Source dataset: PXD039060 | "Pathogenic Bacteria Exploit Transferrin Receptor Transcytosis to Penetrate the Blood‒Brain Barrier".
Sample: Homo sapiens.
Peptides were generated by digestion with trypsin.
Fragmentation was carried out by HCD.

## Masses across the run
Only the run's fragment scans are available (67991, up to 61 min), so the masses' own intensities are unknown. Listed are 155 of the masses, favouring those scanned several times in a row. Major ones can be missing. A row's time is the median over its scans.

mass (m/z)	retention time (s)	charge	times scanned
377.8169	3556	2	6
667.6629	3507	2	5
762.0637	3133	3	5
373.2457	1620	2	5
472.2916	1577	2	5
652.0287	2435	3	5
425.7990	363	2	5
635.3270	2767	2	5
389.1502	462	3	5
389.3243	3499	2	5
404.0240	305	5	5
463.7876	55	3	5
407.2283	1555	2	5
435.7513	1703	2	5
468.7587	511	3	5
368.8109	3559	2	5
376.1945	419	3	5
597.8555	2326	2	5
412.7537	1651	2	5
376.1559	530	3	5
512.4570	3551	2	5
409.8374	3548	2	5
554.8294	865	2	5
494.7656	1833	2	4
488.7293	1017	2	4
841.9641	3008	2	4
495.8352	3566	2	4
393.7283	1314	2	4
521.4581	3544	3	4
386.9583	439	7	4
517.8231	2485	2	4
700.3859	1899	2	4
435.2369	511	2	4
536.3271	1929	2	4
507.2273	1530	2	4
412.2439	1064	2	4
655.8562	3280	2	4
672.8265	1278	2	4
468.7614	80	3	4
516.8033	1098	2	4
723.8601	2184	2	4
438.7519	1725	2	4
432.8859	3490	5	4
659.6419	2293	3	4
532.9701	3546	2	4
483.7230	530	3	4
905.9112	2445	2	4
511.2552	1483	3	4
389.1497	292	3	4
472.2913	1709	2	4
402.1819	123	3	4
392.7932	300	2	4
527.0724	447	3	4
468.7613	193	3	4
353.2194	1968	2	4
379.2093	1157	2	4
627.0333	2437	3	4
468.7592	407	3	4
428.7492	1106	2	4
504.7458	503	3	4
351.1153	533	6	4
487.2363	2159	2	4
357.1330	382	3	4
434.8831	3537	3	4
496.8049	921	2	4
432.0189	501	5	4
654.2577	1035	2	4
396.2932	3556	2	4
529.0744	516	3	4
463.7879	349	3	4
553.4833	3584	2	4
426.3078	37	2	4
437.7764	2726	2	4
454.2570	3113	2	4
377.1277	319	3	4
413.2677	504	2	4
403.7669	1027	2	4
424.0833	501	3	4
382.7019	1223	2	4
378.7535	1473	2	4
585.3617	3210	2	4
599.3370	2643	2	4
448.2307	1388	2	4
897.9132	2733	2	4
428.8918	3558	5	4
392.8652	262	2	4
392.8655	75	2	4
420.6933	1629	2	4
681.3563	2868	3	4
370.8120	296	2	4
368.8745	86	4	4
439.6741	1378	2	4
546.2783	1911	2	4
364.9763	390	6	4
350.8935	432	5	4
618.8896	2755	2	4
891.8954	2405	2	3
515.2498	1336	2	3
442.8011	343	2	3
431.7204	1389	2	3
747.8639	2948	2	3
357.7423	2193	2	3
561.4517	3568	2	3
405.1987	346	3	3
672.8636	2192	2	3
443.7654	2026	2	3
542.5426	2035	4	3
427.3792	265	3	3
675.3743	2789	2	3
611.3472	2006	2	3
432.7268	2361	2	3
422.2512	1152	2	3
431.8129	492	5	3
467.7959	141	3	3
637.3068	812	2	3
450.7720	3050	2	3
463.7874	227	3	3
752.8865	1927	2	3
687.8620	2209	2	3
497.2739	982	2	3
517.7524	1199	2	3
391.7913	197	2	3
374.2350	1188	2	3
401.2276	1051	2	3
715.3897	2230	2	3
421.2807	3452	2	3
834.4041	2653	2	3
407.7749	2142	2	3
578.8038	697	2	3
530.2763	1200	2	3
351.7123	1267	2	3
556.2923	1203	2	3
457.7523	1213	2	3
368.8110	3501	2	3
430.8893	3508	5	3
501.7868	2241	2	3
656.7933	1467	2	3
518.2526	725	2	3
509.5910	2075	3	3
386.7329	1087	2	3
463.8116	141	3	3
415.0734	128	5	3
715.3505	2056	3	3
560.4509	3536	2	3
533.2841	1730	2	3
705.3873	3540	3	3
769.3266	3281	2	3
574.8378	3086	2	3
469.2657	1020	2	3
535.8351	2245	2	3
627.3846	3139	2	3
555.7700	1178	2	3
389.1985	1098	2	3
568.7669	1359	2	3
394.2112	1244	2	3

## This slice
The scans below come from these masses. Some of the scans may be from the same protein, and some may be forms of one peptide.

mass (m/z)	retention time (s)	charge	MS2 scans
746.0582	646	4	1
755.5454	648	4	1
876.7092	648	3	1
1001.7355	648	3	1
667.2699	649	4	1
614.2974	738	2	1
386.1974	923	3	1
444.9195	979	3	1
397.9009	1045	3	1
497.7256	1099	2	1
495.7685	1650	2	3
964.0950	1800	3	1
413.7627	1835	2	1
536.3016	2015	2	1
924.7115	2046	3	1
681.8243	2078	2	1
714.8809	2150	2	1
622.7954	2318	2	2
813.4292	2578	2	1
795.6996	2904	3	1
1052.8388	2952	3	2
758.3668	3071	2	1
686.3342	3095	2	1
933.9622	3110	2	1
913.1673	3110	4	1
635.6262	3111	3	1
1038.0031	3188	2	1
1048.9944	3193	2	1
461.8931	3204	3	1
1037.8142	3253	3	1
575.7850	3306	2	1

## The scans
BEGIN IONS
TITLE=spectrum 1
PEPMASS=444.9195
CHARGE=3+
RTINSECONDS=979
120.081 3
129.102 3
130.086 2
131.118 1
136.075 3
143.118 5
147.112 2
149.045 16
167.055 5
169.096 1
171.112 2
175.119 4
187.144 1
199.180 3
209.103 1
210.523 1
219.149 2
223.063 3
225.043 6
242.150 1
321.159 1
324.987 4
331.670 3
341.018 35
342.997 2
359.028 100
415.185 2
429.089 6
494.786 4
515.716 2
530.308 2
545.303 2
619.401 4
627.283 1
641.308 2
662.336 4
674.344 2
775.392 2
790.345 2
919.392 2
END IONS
Best hit: TSTVSADLANLLK
Probability: 90%
Ion assignments: 129.102: y1-H2O; 130.086: y1-NH3; 147.112: y1; 187.144: y3++; 775.392: b8

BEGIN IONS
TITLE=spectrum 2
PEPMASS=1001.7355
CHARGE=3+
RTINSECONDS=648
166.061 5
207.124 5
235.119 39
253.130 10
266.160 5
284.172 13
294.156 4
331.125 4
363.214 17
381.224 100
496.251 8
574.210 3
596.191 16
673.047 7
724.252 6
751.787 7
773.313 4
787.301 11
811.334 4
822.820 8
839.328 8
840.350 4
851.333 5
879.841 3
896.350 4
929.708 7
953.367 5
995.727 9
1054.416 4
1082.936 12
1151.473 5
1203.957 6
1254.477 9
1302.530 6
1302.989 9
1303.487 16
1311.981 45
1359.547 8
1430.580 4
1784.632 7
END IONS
Best hit: no peptide assigned

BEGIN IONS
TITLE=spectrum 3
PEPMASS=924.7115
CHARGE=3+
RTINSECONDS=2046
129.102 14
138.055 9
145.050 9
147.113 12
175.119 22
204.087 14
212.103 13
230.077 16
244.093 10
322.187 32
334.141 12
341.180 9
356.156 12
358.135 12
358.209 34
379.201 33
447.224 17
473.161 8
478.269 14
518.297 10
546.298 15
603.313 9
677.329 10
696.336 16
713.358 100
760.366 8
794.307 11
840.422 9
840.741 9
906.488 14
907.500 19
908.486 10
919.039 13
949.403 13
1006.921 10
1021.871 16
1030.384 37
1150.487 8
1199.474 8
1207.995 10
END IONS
Best hit: NDQDTWDYTNPNLSGQGDPGSNPNK, carrying a potassium ion in place of a proton (+37.956 Da) at an undetermined site
Probability: 40%
Other candidates: other [60%]
Ion assignments: 129.102: y1-H2O; 147.113: y1; 230.077: b2; 341.180: y3-NH3; 356.156: internal PGSN; 358.135: b3; 358.209: y3; 473.161: b4; 696.336: y7-NH3; 713.358: y7; 919.039: parent-NH3+++; 1006.921: y19++; 1150.487: y21++; 1199.474: y22-NH3++; 1207.995: y22++

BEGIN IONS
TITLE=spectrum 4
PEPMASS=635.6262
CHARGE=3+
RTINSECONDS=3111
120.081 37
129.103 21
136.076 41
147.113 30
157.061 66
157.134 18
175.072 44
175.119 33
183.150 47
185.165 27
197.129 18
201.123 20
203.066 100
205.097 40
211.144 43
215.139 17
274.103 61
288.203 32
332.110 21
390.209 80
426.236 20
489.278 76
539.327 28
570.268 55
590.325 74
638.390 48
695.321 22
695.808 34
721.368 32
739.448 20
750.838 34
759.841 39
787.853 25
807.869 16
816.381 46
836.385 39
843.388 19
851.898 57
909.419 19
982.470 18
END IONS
Best hit: SDALETLGFLNHYQMK plus a potassium ion in place of a proton (+37.956 Da), site not determined
Probability: 40%
Other candidates: other [60%]
Ion assignments: 120.081: Imm-F; 129.103: y1-H2O; 136.076: Imm-Y; 147.113: y1; 175.072: a2; 203.066: b2; 274.103: b3; 750.838: y12-H2O++; 759.841: y12++; 807.869: y13-NH3++; 816.381: y13++; 843.388: y14-NH3++; 851.898: y14++; 909.419: y15++

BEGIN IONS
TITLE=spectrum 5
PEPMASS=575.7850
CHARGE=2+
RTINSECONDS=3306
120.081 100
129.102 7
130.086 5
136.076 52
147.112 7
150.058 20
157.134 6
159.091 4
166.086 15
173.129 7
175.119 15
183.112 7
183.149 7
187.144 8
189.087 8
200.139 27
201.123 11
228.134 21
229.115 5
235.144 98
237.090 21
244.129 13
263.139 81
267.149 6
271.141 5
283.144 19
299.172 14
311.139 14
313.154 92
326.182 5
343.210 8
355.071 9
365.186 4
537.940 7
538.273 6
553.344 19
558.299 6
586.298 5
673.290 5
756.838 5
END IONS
Best hit: NLAMGVNLTSM
Probability: 85%
Other candidates: other [15%]
Ion assignments: 150.058: y1; 200.139: a2; 228.134: b2; 237.090: y2; 299.172: b3; 586.298: b6

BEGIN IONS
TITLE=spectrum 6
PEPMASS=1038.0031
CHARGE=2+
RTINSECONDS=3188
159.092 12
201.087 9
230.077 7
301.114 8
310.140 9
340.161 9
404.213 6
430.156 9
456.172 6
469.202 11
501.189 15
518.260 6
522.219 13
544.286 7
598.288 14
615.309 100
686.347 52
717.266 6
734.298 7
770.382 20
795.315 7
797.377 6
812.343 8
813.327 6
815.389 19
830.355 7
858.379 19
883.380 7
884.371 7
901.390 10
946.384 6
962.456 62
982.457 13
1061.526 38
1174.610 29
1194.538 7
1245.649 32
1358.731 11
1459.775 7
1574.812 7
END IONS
Best hit: AEDNADTLALVFEAPNQEK
Probability: 99%
Ion assignments: 201.087: b2; 230.077: internal DN; 301.114: internal DNA; 340.161: internal PNQ; 404.213: y3; 430.156: b4; 469.202: internal PNQE; 501.189: b5; 518.260: y4; 598.288: y5-NH3; 615.309: y5; 686.347: y6; 717.266: b7; 797.377: y7-H2O; 812.343: b8-H2O; 813.327: b8-NH3; 815.389: y7; 830.355: b8; 883.380: b9-H2O; 884.371: b9-NH3; 901.390: b9; 962.456: y8; 1061.526: y9; 1174.610: y10; 1245.649: y11; 1358.731: y12; 1459.775: y13; 1574.812: y14

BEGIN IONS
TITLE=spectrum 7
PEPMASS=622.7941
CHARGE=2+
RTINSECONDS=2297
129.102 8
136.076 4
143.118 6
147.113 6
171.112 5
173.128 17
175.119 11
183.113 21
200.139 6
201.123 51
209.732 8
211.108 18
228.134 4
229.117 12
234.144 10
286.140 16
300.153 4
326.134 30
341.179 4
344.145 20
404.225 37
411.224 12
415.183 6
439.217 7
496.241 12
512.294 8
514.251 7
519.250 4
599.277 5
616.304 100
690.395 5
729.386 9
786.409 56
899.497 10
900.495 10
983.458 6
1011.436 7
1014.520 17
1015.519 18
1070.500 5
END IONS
Best hit: SSSGLLEWESK with a sodium ion in place of a proton (+21.982 Da); the site is not settled
Probability: 40%
Other candidates: other [60%]
Ion assignments: 129.102: y1-H2O; 147.113: y1; 234.144: y2; 1011.436: b9; 1070.500: y9

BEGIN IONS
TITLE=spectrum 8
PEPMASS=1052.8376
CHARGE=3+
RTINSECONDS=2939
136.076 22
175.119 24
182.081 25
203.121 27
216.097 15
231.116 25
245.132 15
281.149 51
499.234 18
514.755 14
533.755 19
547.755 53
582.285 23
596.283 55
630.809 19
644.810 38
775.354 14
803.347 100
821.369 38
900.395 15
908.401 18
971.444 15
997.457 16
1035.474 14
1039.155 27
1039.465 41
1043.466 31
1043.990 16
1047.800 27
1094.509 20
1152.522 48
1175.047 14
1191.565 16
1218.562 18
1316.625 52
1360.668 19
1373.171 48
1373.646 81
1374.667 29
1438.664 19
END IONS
Best hit: YGPQYGHPPPPPPPPEYGPHADSPVLMVY
Probability: 90%
Ion assignments: 136.076: Imm-Y; 182.081: y1; 203.121: internal MV-CO; 231.116: internal MV; 245.132: internal LM; 281.149: y2; 499.234: b9++; 547.755: b10++; 596.283: b11++; 644.810: b12++; 775.354: a7; 803.347: b7; 900.395: b8; 997.457: b9; 1094.509: b10; 1175.047: b22++; 1191.565: b11; 1218.562: b23++; 1316.625: b25++; 1373.171: b26++; 1438.664: b27++

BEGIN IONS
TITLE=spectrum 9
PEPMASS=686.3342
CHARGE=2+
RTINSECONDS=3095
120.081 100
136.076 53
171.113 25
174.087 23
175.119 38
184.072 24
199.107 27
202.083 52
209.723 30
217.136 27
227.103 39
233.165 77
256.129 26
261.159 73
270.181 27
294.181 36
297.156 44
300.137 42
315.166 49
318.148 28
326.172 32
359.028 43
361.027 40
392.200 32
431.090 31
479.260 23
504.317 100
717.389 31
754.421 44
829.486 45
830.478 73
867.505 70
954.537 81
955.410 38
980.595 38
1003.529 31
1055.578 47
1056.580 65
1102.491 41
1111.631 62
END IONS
Best hit: LGVFSEMEANFK
Probability: 90%
Ion assignments: 120.081: Imm-F; 171.113: b2; 270.181: b3; 294.181: y2; 479.260: y4; 955.410: y8; 1102.491: y9

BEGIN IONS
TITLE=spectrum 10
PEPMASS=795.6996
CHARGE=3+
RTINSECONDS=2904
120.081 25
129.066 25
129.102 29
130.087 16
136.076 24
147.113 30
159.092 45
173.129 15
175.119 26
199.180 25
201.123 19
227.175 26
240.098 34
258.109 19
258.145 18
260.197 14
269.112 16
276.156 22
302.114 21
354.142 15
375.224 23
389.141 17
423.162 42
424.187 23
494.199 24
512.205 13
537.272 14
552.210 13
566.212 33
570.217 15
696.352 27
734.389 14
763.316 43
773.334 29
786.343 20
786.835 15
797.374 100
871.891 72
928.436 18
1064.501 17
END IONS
Best hit: EQNSALPTSSQDEELMEVVEK + a sodium ion in place of a proton (+21.982 Da) (site open)
Probability: 40%
Other candidates: other [60%]
Ion assignments: 129.102: y1-H2O; 130.087: y1-NH3; 147.113: y1; 240.098: b2-H2O; 258.109: b2; 258.145: y2-H2O; 276.156: y2; 354.142: b3-H2O; 375.224: y3; 512.205: b5-H2O; 871.891: y15++; 928.436: b9; 1064.501: y19++

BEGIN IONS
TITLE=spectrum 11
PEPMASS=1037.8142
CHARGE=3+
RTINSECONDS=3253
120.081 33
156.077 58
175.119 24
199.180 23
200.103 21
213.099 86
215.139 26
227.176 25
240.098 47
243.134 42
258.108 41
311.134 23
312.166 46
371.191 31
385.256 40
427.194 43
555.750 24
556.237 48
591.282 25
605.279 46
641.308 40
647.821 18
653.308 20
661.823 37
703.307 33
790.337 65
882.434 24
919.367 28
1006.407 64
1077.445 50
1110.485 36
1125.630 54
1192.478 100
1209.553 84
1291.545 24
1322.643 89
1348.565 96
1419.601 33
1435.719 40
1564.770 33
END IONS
Best hit: FLNEHPGGEEVLLEQAGVDASESFEDVGH
Probability: 99%
Ion assignments: 120.081: Imm-F; 156.077: y1; 199.180: internal LL-CO; 200.103: internal QA; 213.099: y2; 215.139: internal LE-CO; 227.176: internal LL; 240.098: internal EQ-H2O; 243.134: internal LE; 258.108: internal EQ; 312.166: y3; 371.191: internal LEQ; 427.194: y4; 555.750: b10++; 556.237: y5; 605.279: b11++; 641.308: b5; 653.308: b12-NH3++; 661.823: b12++; 703.307: y6; 790.337: y7; 882.434: b16++; 1006.407: y9; 1077.445: y10; 1110.485: b10; 1192.478: y11; 1209.553: b11; 1291.545: y12; 1322.643: b12; 1348.565: y13; 1419.601: y14; 1435.719: b13; 1564.770: b14

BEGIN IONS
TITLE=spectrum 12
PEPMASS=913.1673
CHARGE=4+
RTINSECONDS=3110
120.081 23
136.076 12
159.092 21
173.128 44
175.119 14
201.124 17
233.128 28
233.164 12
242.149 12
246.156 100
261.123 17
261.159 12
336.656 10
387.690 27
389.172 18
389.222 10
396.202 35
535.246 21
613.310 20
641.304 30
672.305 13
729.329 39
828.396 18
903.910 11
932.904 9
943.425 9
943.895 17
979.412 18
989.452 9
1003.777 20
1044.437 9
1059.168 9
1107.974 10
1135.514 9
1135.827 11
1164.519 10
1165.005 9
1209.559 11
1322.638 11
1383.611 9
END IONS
Best hit: FLNEHPGGEEVLLEQAGVDASESFEDVGHSSDAR + a sodium ion in place of a proton (+21.982 Da) (site open)
Probability: 40%
Other candidates: other [60%]
Ion assignments: 120.081: Imm-F; 175.119: y1; 233.164: a2; 246.156: y2; 261.159: b2; 336.656: y6++; 535.246: y5; 613.310: a5; 641.304: b5; 672.305: y6; 729.329: y7; 828.396: y8; 932.904: y18++; 943.425: y9; 1003.777: y29+++; 1107.974: y21++; 1135.514: b32+++; 1164.519: y22++; 1209.559: b11; 1322.638: b12

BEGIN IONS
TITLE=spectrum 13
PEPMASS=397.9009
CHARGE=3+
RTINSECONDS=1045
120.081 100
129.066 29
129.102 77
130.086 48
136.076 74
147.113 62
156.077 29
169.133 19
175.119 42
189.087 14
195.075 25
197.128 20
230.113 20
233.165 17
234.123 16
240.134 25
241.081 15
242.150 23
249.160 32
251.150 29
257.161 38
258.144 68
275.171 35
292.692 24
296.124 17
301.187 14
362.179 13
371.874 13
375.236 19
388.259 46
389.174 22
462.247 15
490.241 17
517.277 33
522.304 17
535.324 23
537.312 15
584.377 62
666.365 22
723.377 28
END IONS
Best hit: TQQLHPVLQK
Probability: 99%
Ion assignments: 129.102: y1-H2O; 130.086: y1-NH3; 147.113: y1; 230.113: b2; 257.161: y2-H2O; 258.144: y2-NH3; 275.171: y2; 292.692: y5++; 388.259: y3; 537.312: y9-NH3++; 584.377: y5

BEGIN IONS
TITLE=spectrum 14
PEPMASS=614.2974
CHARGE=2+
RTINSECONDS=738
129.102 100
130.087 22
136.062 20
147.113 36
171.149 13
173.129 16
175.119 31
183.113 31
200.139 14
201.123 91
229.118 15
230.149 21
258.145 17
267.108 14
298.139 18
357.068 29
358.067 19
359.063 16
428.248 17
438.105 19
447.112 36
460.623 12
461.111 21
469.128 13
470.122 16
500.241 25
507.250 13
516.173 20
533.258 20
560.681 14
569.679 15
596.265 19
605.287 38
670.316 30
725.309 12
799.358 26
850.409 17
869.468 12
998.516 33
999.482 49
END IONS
Best hit: EVSLEHEEQK
Probability: 99%
Ion assignments: 129.102: y1-H2O; 130.087: y1-NH3; 147.113: y1; 201.123: a2; 229.118: b2; 258.145: y2-NH3; 298.139: b3-H2O; 500.241: y8++; 533.258: y4; 605.287: parent-H2O++; 670.316: y5; 799.358: y6; 999.482: y8

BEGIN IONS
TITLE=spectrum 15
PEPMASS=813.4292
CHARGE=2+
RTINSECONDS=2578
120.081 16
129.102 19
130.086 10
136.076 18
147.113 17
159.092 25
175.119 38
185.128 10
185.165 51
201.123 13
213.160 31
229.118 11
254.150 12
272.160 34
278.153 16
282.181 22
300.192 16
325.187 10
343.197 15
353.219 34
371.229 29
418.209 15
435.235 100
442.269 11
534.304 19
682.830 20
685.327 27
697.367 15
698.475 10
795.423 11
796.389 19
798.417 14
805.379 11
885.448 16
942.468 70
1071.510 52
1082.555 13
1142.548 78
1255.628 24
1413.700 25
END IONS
Best hit: VISALAEGSTYVPYR
Probability: 99%
Ion assignments: 136.076: Imm-Y; 175.119: y1; 185.128: internal AL; 185.165: a2; 201.123: internal IS; 213.160: b2; 254.150: internal ISA-H2O; 272.160: internal ISA; 282.181: b3-H2O; 300.192: b3; 343.197: internal SALA; 353.219: b4-H2O; 371.229: b4; 418.209: y3-NH3; 435.235: y3; 534.304: y4; 697.367: y5; 798.417: y6; 885.448: y7; 942.468: y8; 1071.510: y9; 1142.548: y10; 1255.628: y11; 1413.700: y13

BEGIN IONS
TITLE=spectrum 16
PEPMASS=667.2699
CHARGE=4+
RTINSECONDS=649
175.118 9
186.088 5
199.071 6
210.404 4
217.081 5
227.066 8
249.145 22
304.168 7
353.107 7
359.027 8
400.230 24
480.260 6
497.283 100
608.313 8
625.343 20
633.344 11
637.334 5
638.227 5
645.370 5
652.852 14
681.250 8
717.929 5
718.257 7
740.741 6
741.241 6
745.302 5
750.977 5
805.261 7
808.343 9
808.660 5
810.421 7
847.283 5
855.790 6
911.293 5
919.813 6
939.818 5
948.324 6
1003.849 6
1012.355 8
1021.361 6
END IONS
Best hit: EDGNEEDKENQGDETQGQQPPQR with a calcium ion in place of two protons (+37.947 Da); the site is not settled
Probability: 40%
Other candidates: other [60%]
Ion assignments: 175.118: y1; 186.088: internal QG; 217.081: a2; 227.066: b2-H2O; 249.145: y4++; 400.230: y3; 480.260: y4-NH3; 497.283: y4; 608.313: y5-NH3; 625.343: y5; 740.741: b13-H2O++; 741.241: b13-H2O++ iso1; 750.977: y19+++; 805.261: b14-H2O++; 810.421: y7; 855.790: b15-H2O++; 919.813: b16-H2O++; 948.324: b17-H2O++; 1012.355: b18-H2O++; 1021.361: b18++

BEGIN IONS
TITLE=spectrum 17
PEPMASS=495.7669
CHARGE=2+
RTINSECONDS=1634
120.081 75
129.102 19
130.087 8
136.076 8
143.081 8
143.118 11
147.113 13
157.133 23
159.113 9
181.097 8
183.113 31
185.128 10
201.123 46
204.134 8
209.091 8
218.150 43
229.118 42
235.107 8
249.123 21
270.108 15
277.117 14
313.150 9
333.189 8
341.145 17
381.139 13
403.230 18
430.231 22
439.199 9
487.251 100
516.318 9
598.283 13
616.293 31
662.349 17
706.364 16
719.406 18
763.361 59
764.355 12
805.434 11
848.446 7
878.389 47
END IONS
Best hit: AASVVETWK
Probability: 70%
Other candidates: other [30%]
Ion assignments: 129.102: y1-H2O; 130.087: y1-NH3; 143.081: b2; 147.113: y1; 333.189: y2; 487.251: parent-NH3++; 662.349: y5; 848.446: y7

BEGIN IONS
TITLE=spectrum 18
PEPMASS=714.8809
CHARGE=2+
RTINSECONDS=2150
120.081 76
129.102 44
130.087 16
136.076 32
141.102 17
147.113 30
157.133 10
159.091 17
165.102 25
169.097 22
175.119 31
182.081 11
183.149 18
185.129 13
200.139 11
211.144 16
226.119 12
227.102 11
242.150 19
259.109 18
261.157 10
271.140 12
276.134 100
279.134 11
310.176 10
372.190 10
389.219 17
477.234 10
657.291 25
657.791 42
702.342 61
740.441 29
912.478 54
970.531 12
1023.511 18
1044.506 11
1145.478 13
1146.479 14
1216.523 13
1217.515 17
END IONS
Best hit: FQIQPLPQSENK
Probability: 99%
Ion assignments: 120.081: Imm-F; 129.102: y1-H2O; 130.087: y1-NH3; 147.113: y1; 183.149: internal PL-CO; 211.144: internal PL; 226.119: internal QP; 242.150: internal QI; 259.109: b2-NH3; 261.157: y2; 276.134: b2; 372.190: b3-NH3; 389.219: b3; 477.234: y4; 702.342: y6; 912.478: y8; 1023.511: y9-NH3

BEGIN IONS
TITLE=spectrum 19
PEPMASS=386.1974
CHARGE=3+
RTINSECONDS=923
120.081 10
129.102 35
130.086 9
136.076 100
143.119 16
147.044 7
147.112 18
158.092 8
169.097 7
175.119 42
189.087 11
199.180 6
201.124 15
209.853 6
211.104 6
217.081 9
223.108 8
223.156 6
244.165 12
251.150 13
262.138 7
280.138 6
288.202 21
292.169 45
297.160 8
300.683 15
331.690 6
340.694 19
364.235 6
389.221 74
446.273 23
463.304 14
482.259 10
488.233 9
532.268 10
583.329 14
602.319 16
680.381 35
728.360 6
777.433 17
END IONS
Best hit: YSEPPHGLTR
Probability: 99%
Ion assignments: 136.076: Imm-Y; 158.092: y1-NH3; 175.119: y1; 189.087: internal SE-CO; 217.081: internal SE; 223.108: a2; 292.169: y5++; 331.690: y6-H2O++; 340.694: y6++; 389.221: y7++; 446.273: y4; 583.329: y5; 680.381: y6; 777.433: y7

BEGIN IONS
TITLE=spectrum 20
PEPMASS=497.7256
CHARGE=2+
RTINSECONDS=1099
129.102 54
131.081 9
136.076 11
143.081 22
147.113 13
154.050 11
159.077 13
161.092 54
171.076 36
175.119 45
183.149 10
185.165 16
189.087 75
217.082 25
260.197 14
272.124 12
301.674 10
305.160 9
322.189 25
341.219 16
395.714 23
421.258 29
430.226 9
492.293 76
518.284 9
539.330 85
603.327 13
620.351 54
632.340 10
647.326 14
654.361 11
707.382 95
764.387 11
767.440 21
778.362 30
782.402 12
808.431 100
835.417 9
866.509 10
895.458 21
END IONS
Best hit: SEMEEELK
Probability: 90%
Ion assignments: 129.102: y1-H2O; 147.113: y1; 189.087: a2; 217.082: b2; 260.197: y2; 518.284: y4; 647.326: y5; 778.362: y6

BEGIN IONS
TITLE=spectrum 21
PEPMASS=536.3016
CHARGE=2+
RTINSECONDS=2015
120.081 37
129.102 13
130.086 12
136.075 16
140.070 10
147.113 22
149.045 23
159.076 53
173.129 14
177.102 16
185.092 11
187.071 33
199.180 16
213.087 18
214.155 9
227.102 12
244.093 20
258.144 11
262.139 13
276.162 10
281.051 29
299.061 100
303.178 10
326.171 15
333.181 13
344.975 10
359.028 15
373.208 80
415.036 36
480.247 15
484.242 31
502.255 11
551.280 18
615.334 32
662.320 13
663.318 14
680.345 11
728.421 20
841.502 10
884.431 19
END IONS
Best hit: ETLIIEPEK
Probability: 99%
Ion assignments: 129.102: y1-H2O; 130.086: y1-NH3; 147.113: y1; 213.087: b2-H2O; 258.144: y2-H2O; 326.171: b3-H2O; 373.208: y3; 484.242: y4-H2O; 502.255: y4; 615.334: y5; 728.421: y6; 841.502: y7

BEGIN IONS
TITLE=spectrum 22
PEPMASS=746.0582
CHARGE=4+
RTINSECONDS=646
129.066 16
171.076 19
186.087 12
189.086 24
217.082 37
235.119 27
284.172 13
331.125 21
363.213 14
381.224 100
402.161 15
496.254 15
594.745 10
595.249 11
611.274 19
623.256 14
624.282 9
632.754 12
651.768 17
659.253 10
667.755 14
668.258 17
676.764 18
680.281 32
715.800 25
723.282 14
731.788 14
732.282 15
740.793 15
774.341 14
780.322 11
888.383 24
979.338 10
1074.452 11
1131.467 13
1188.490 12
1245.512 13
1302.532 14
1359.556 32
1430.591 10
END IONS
Best hit: TDNAGDQHGGGGGGGGGAGAAGGGGGGENYDDPHK
Probability: 99%
Ion assignments: 129.066: internal AG; 186.087: internal NA; 189.086: a2; 217.082: b2; 235.119: internal PH; 284.172: y2; 331.125: b3; 363.213: y3-H2O; 381.224: y3; 402.161: b4; 496.254: y4; 594.745: y11++; 595.249: y11++ iso1; 611.274: y5; 623.256: y12++; 651.768: y13++; 667.755: b17-H2O++; 668.258: b17-H2O++ iso1; 676.764: b17++; 680.281: y14++; 715.800: y15++; 731.788: b19-H2O++; 732.282: b19-NH3++; 740.793: b19++; 774.341: y6; 888.383: y7; 1074.452: y9; 1131.467: y10; 1188.490: y11; 1245.512: y12; 1302.532: y13; 1359.556: y14; 1430.591: y15

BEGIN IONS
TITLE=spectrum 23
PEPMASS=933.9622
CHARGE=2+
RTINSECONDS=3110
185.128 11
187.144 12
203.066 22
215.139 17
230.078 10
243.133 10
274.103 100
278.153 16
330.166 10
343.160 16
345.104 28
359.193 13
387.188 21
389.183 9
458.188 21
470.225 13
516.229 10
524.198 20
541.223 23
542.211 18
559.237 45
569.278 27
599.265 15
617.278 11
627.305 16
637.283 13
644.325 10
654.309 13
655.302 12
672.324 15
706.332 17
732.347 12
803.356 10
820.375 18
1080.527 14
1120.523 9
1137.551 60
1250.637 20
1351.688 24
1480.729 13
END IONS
Best hit: SDALETLGFLNHYQMK
Probability: 99%
Ion assignments: 185.128: internal AL; 187.144: internal TL-CO; 203.066: b2; 215.139: internal TL; 243.133: internal LE; 274.103: b3; 278.153: y2; 359.193: a4; 387.188: b4; 389.183: y3-NH3; 516.229: b5; 569.278: y4; 599.265: b6-H2O; 617.278: b6; 706.332: y5; 732.347: y12-NH3++; 803.356: y6-NH3; 820.375: y6; 1080.527: y8; 1120.523: y9-NH3; 1137.551: y9; 1250.637: y10; 1351.688: y11; 1480.729: y12

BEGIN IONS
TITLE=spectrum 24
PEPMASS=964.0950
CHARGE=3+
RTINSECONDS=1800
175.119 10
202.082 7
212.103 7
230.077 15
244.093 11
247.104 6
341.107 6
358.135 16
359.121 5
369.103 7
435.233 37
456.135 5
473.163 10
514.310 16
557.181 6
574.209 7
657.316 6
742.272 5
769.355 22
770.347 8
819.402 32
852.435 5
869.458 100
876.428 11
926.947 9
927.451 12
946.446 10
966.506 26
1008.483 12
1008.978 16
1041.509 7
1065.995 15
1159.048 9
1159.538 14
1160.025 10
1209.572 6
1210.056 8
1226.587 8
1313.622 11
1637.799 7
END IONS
Best hit: NDQDTWDYTNPNLSGQGDPGSNPNKR
Probability: 99%
Ion assignments: 175.119: y1; 202.082: a2; 212.103: internal NP; 230.077: b2; 244.093: internal DQ; 341.107: b3-NH3; 358.135: b3; 359.121: internal DQD; 435.233: y8++; 456.135: b4-NH3; 473.163: b4; 514.310: y4; 557.181: b5-NH3; 574.209: b5; 657.316: y13++; 742.272: b6-H2O; 819.402: y16++; 852.435: y8-NH3; 869.458: y8; 876.428: y17++; 926.947: y18++; 927.451: y18++ iso1; 1008.483: y19++; 1008.978: y19++ iso1; 1041.509: y10; 1065.995: y20++; 1226.587: y12; 1313.622: y13; 1637.799: y16

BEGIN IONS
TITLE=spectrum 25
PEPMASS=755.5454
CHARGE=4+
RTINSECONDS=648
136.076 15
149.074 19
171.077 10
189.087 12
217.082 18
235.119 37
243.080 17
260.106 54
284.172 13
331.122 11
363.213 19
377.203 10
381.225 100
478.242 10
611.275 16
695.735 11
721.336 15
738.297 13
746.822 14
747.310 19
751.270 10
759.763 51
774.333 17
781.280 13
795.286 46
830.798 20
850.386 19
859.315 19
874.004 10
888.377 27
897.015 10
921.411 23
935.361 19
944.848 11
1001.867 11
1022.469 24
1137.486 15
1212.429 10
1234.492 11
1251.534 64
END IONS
Best hit: TDNAGDQHGGGGGGGGGAGAAGGGGGGENYDDPHK with a calcium ion in place of two protons (+37.947 Da); the site is not settled
Probability: 40%
Other candidates: other [60%]
Ion assignments: 136.076: Imm-Y; 189.087: a2; 217.082: b2; 235.119: internal PH; 284.172: y2; 331.122: b3; 363.213: y3-H2O; 381.225: y3; 478.242: y4-H2O; 611.275: y5; 695.735: b17++; 759.763: b19++; 774.333: y6; 795.286: b20++; 830.798: b21++; 859.315: b22++; 888.377: y7; 897.015: y32+++; 944.848: b25++; 1001.867: b27++

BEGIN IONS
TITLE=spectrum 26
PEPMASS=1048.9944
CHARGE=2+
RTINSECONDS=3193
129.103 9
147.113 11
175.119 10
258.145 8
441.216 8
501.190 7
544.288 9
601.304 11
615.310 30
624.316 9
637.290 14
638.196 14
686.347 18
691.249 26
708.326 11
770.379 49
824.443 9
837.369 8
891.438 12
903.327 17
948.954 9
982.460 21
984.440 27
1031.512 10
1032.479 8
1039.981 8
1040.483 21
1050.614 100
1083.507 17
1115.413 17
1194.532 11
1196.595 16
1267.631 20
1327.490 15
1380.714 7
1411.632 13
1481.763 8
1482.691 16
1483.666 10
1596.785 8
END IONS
Compared with scan 6, the neutral mass is about 21.98 Da heavier. The peaks in common include that scan's b5, y5 and y6. Moved by the same mass: that scan's y7 to 837.369, y8 to 984.440, y9 to 1083.507, y10 to 1196.595, y11 to 1267.631.
Best hit: AEDNADTLALVFEAPNQEK, carrying a sodium ion in place of a proton (+21.982 Da) at an undetermined site
Probability: 90%
Ion assignments: 129.103: y1-H2O; 147.113: y1; 258.145: y2-H2O; 501.190: b5; 615.310: y5; 686.347: y6; 837.369: y7; 891.438: y16++; 948.954: y17++; 984.440: y8; 1039.981: parent-H2O++; 1040.483: parent-NH3++; 1083.507: y9; 1196.595: y10; 1267.631: y11; 1380.714: y12; 1411.632: b13; 1481.763: y13; 1596.785: y14

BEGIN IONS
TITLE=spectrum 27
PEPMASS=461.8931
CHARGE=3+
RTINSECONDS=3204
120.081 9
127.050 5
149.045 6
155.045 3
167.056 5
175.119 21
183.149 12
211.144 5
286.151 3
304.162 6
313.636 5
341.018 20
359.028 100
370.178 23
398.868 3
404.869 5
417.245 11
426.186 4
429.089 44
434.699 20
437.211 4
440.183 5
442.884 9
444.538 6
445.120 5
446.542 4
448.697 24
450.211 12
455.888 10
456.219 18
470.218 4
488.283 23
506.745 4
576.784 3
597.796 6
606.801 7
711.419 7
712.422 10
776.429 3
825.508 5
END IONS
Best hit: GNSIIMLEALER, carrying a calcium ion in place of two protons (+37.947 Da) at an undetermined site
Probability: 90%
Ion assignments: 155.045: b2-NH3; 175.119: y1; 286.151: y2-H2O; 304.162: y2; 404.869: y10+++; 417.245: y3; 442.884: y11+++; 455.888: parent-H2O+++; 456.219: parent-NH3+++; 488.283: y4; 506.745: y8++; 597.796: y10-H2O++; 606.801: y10++

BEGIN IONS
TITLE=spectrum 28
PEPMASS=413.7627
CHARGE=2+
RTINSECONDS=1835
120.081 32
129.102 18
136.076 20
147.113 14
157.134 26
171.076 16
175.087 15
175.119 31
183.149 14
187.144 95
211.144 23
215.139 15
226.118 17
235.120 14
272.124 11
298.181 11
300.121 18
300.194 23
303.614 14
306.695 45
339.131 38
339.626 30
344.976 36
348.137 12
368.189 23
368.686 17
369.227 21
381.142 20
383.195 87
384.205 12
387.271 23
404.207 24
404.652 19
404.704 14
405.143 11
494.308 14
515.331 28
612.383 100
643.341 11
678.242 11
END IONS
Best hit: TLPAGVLR
Probability: 90%
Ion assignments: 175.119: y1; 187.144: a2; 215.139: b2; 226.118: internal PAG; 298.181: y6-NH3++; 306.695: y6++; 387.271: y3; 515.331: y5; 612.383: y6

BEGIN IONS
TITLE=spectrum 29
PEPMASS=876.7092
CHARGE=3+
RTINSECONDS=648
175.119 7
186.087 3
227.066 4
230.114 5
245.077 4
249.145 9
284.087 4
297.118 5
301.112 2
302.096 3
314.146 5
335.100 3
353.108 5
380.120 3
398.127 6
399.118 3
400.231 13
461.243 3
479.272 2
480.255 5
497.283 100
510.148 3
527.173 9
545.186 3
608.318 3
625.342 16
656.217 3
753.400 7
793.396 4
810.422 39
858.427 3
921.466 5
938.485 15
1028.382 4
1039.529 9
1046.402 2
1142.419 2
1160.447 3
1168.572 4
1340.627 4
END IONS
Best hit: EDGNEEDKENQGDETQGQQPPQR
Probability: 99%
Ion assignments: 175.119: y1; 186.087: internal QG; 227.066: b2-H2O; 230.114: internal TQ; 245.077: b2; 249.145: y4++; 284.087: b3-H2O; 301.112: internal GNE; 302.096: b3; 314.146: internal QGQ; 398.127: b4-H2O; 399.118: b4-NH3; 400.231: y3; 479.272: y4-H2O; 480.255: y4-NH3; 497.283: y4; 527.173: b5-H2O; 545.186: b5; 608.318: y5-NH3; 625.342: y5; 656.217: b6-H2O; 753.400: y6; 793.396: y7-NH3; 810.422: y7; 938.485: y8; 1028.382: b9-H2O; 1039.529: y9; 1142.419: b10-H2O; 1168.572: y10; 1340.627: y12

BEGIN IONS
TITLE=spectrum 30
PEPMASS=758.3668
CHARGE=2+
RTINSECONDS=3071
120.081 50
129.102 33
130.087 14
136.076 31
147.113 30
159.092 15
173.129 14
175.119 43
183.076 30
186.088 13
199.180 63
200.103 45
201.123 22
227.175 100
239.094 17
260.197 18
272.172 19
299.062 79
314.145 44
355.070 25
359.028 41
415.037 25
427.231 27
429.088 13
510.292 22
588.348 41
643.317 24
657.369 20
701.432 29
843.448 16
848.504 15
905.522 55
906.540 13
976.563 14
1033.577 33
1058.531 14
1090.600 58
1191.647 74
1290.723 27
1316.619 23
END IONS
Best hit: AQEENTWFSYLK
Probability: 90%
Ion assignments: 120.081: Imm-F; 129.102: y1-H2O; 130.087: y1-NH3; 136.076: Imm-Y; 147.113: y1; 159.092: Imm-W; 183.076: b2-NH3; 200.103: b2; 260.197: y2; 510.292: y4; 843.448: y6; 1058.531: y8; 1316.619: y10

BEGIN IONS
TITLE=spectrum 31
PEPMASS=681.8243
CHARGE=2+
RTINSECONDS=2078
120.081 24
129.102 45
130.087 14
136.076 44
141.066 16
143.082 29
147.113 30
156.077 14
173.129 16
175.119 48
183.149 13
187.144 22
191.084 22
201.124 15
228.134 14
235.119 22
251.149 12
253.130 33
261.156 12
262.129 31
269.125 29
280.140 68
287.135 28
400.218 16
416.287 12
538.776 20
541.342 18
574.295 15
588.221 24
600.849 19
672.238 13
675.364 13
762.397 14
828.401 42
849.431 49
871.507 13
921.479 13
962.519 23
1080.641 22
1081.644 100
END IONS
Best hit: SMDENLEFHIK
Probability: 40%
Other candidates: ATRYNYTSEEK as its M+1 isotope [20%]; other [40%]
More than one sequence is compatible with the scan.
Ion assignments under the best match: 120.081: Imm-F; 129.102: y1-H2O; 130.087: y1-NH3; 147.113: y1; 191.084: a2

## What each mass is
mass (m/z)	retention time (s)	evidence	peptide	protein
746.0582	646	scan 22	TDNAGDQHGGGGGGGGGAGAAGGGGGGENYDDPHK	HNRNPL
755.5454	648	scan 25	TDNAGDQHGGGGGGGGGAGAAGGGGGGENYDDPHK, carrying a calcium ion in place of two protons (+37.947 Da) at an undetermined site (only a guess)	HNRNPL, if the peptide is right
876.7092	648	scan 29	EDGNEEDKENQGDETQGQQPPQR	YBX1
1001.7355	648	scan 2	no label	-
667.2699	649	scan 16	EDGNEEDKENQGDETQGQQPPQR + a calcium ion in place of two protons (+37.947 Da) (site open) (only a guess)	YBX1, if the peptide is right
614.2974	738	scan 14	EVSLEHEEQK	CIT
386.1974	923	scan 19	YSEPPHGLTR	EPHA2
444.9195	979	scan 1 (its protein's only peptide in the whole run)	TSTVSADLANLLK	CABIN1 (rests on one peptide)
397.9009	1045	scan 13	TQQLHPVLQK	NSRP1
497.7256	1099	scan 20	SEMEEELK	PPP1R12A
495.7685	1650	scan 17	AASVVETWK (uncertain)	NELFCD, if the peptide is right
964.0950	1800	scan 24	NDQDTWDYTNPNLSGQGDPGSNPNKR	HNRNPL
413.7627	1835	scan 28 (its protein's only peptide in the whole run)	TLPAGVLR	DCANP1 (rests on one peptide)
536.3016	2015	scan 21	ETLIIEPEK	PPP1R12A
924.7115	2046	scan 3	NDQDTWDYTNPNLSGQGDPGSNPNK and a potassium ion in place of a proton (+37.956 Da), position not fixed by the fragments (only a guess)	HNRNPL, if the peptide is right
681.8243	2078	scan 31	SMDENLEFHIK (only a guess)	KIF5B (or a close relative), if the peptide is right
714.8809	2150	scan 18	FQIQPLPQSENK	PHF21A
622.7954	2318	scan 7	SSSGLLEWESK + a sodium ion in place of a proton (+21.982 Da) (site open) (only a guess)	HNRNPL, if the peptide is right
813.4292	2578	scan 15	VISALAEGSTYVPYR	KIF5B
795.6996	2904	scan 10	EQNSALPTSSQDEELMEVVEK plus a sodium ion in place of a proton (+21.982 Da), site not determined (only a guess)	SRRM2, if the peptide is right
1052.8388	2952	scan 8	YGPQYGHPPPPPPPPEYGPHADSPVLMVY	HNRNPL
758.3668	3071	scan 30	AQEENTWFSYLK	CANT1
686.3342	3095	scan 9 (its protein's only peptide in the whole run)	LGVFSEMEANFK	FIBP (rests on one peptide)
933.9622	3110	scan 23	SDALETLGFLNHYQMK	HNRNPL
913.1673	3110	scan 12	FLNEHPGGEEVLLEQAGVDASESFEDVGHSSDAR with a sodium ion in place of a proton (+21.982 Da) (unlocalised) (only a guess)	CYB5B, if the peptide is right
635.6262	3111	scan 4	SDALETLGFLNHYQMK with a potassium ion in place of a proton (+37.956 Da) (unlocalised) (only a guess)	HNRNPL, if the peptide is right
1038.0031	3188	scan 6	AEDNADTLALVFEAPNQEK	PCNA
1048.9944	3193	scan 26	AEDNADTLALVFEAPNQEK with a sodium ion in place of a proton (+21.982 Da) (unlocalised)	PCNA
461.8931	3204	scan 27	GNSIIMLEALER with a calcium ion in place of two protons (+37.947 Da); the site is not settled	SNRPGP15 (or a close relative)
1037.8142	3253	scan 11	FLNEHPGGEEVLLEQAGVDASESFEDVGH	CYB5B
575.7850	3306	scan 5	NLAMGVNLTSM	PCNA

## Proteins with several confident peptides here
- Scans 5, 6 and 26: 2 peptides of Proliferating cell nuclear antigen (PCNA, P12004). These scans cover residues 65-75 and 92-110 of its 261 residues.
- Scans 8, 22, 23 and 24: 4 peptides of Heterogeneous nuclear ribonucleoprotein L (HNRNPL, P14866). These scans cover residues 63-97, 278-303, 359-387 and 553-568 of its 589 residues. Scans 3, 4, 7 and 25 may belong here too.
- Scans 20 and 21: 2 peptides of Protein phosphatase 1 regulatory subunit 12A (PPP1R12A, O14974). These scans cover residues 321-329 and 995-1002 of its 1030 residues.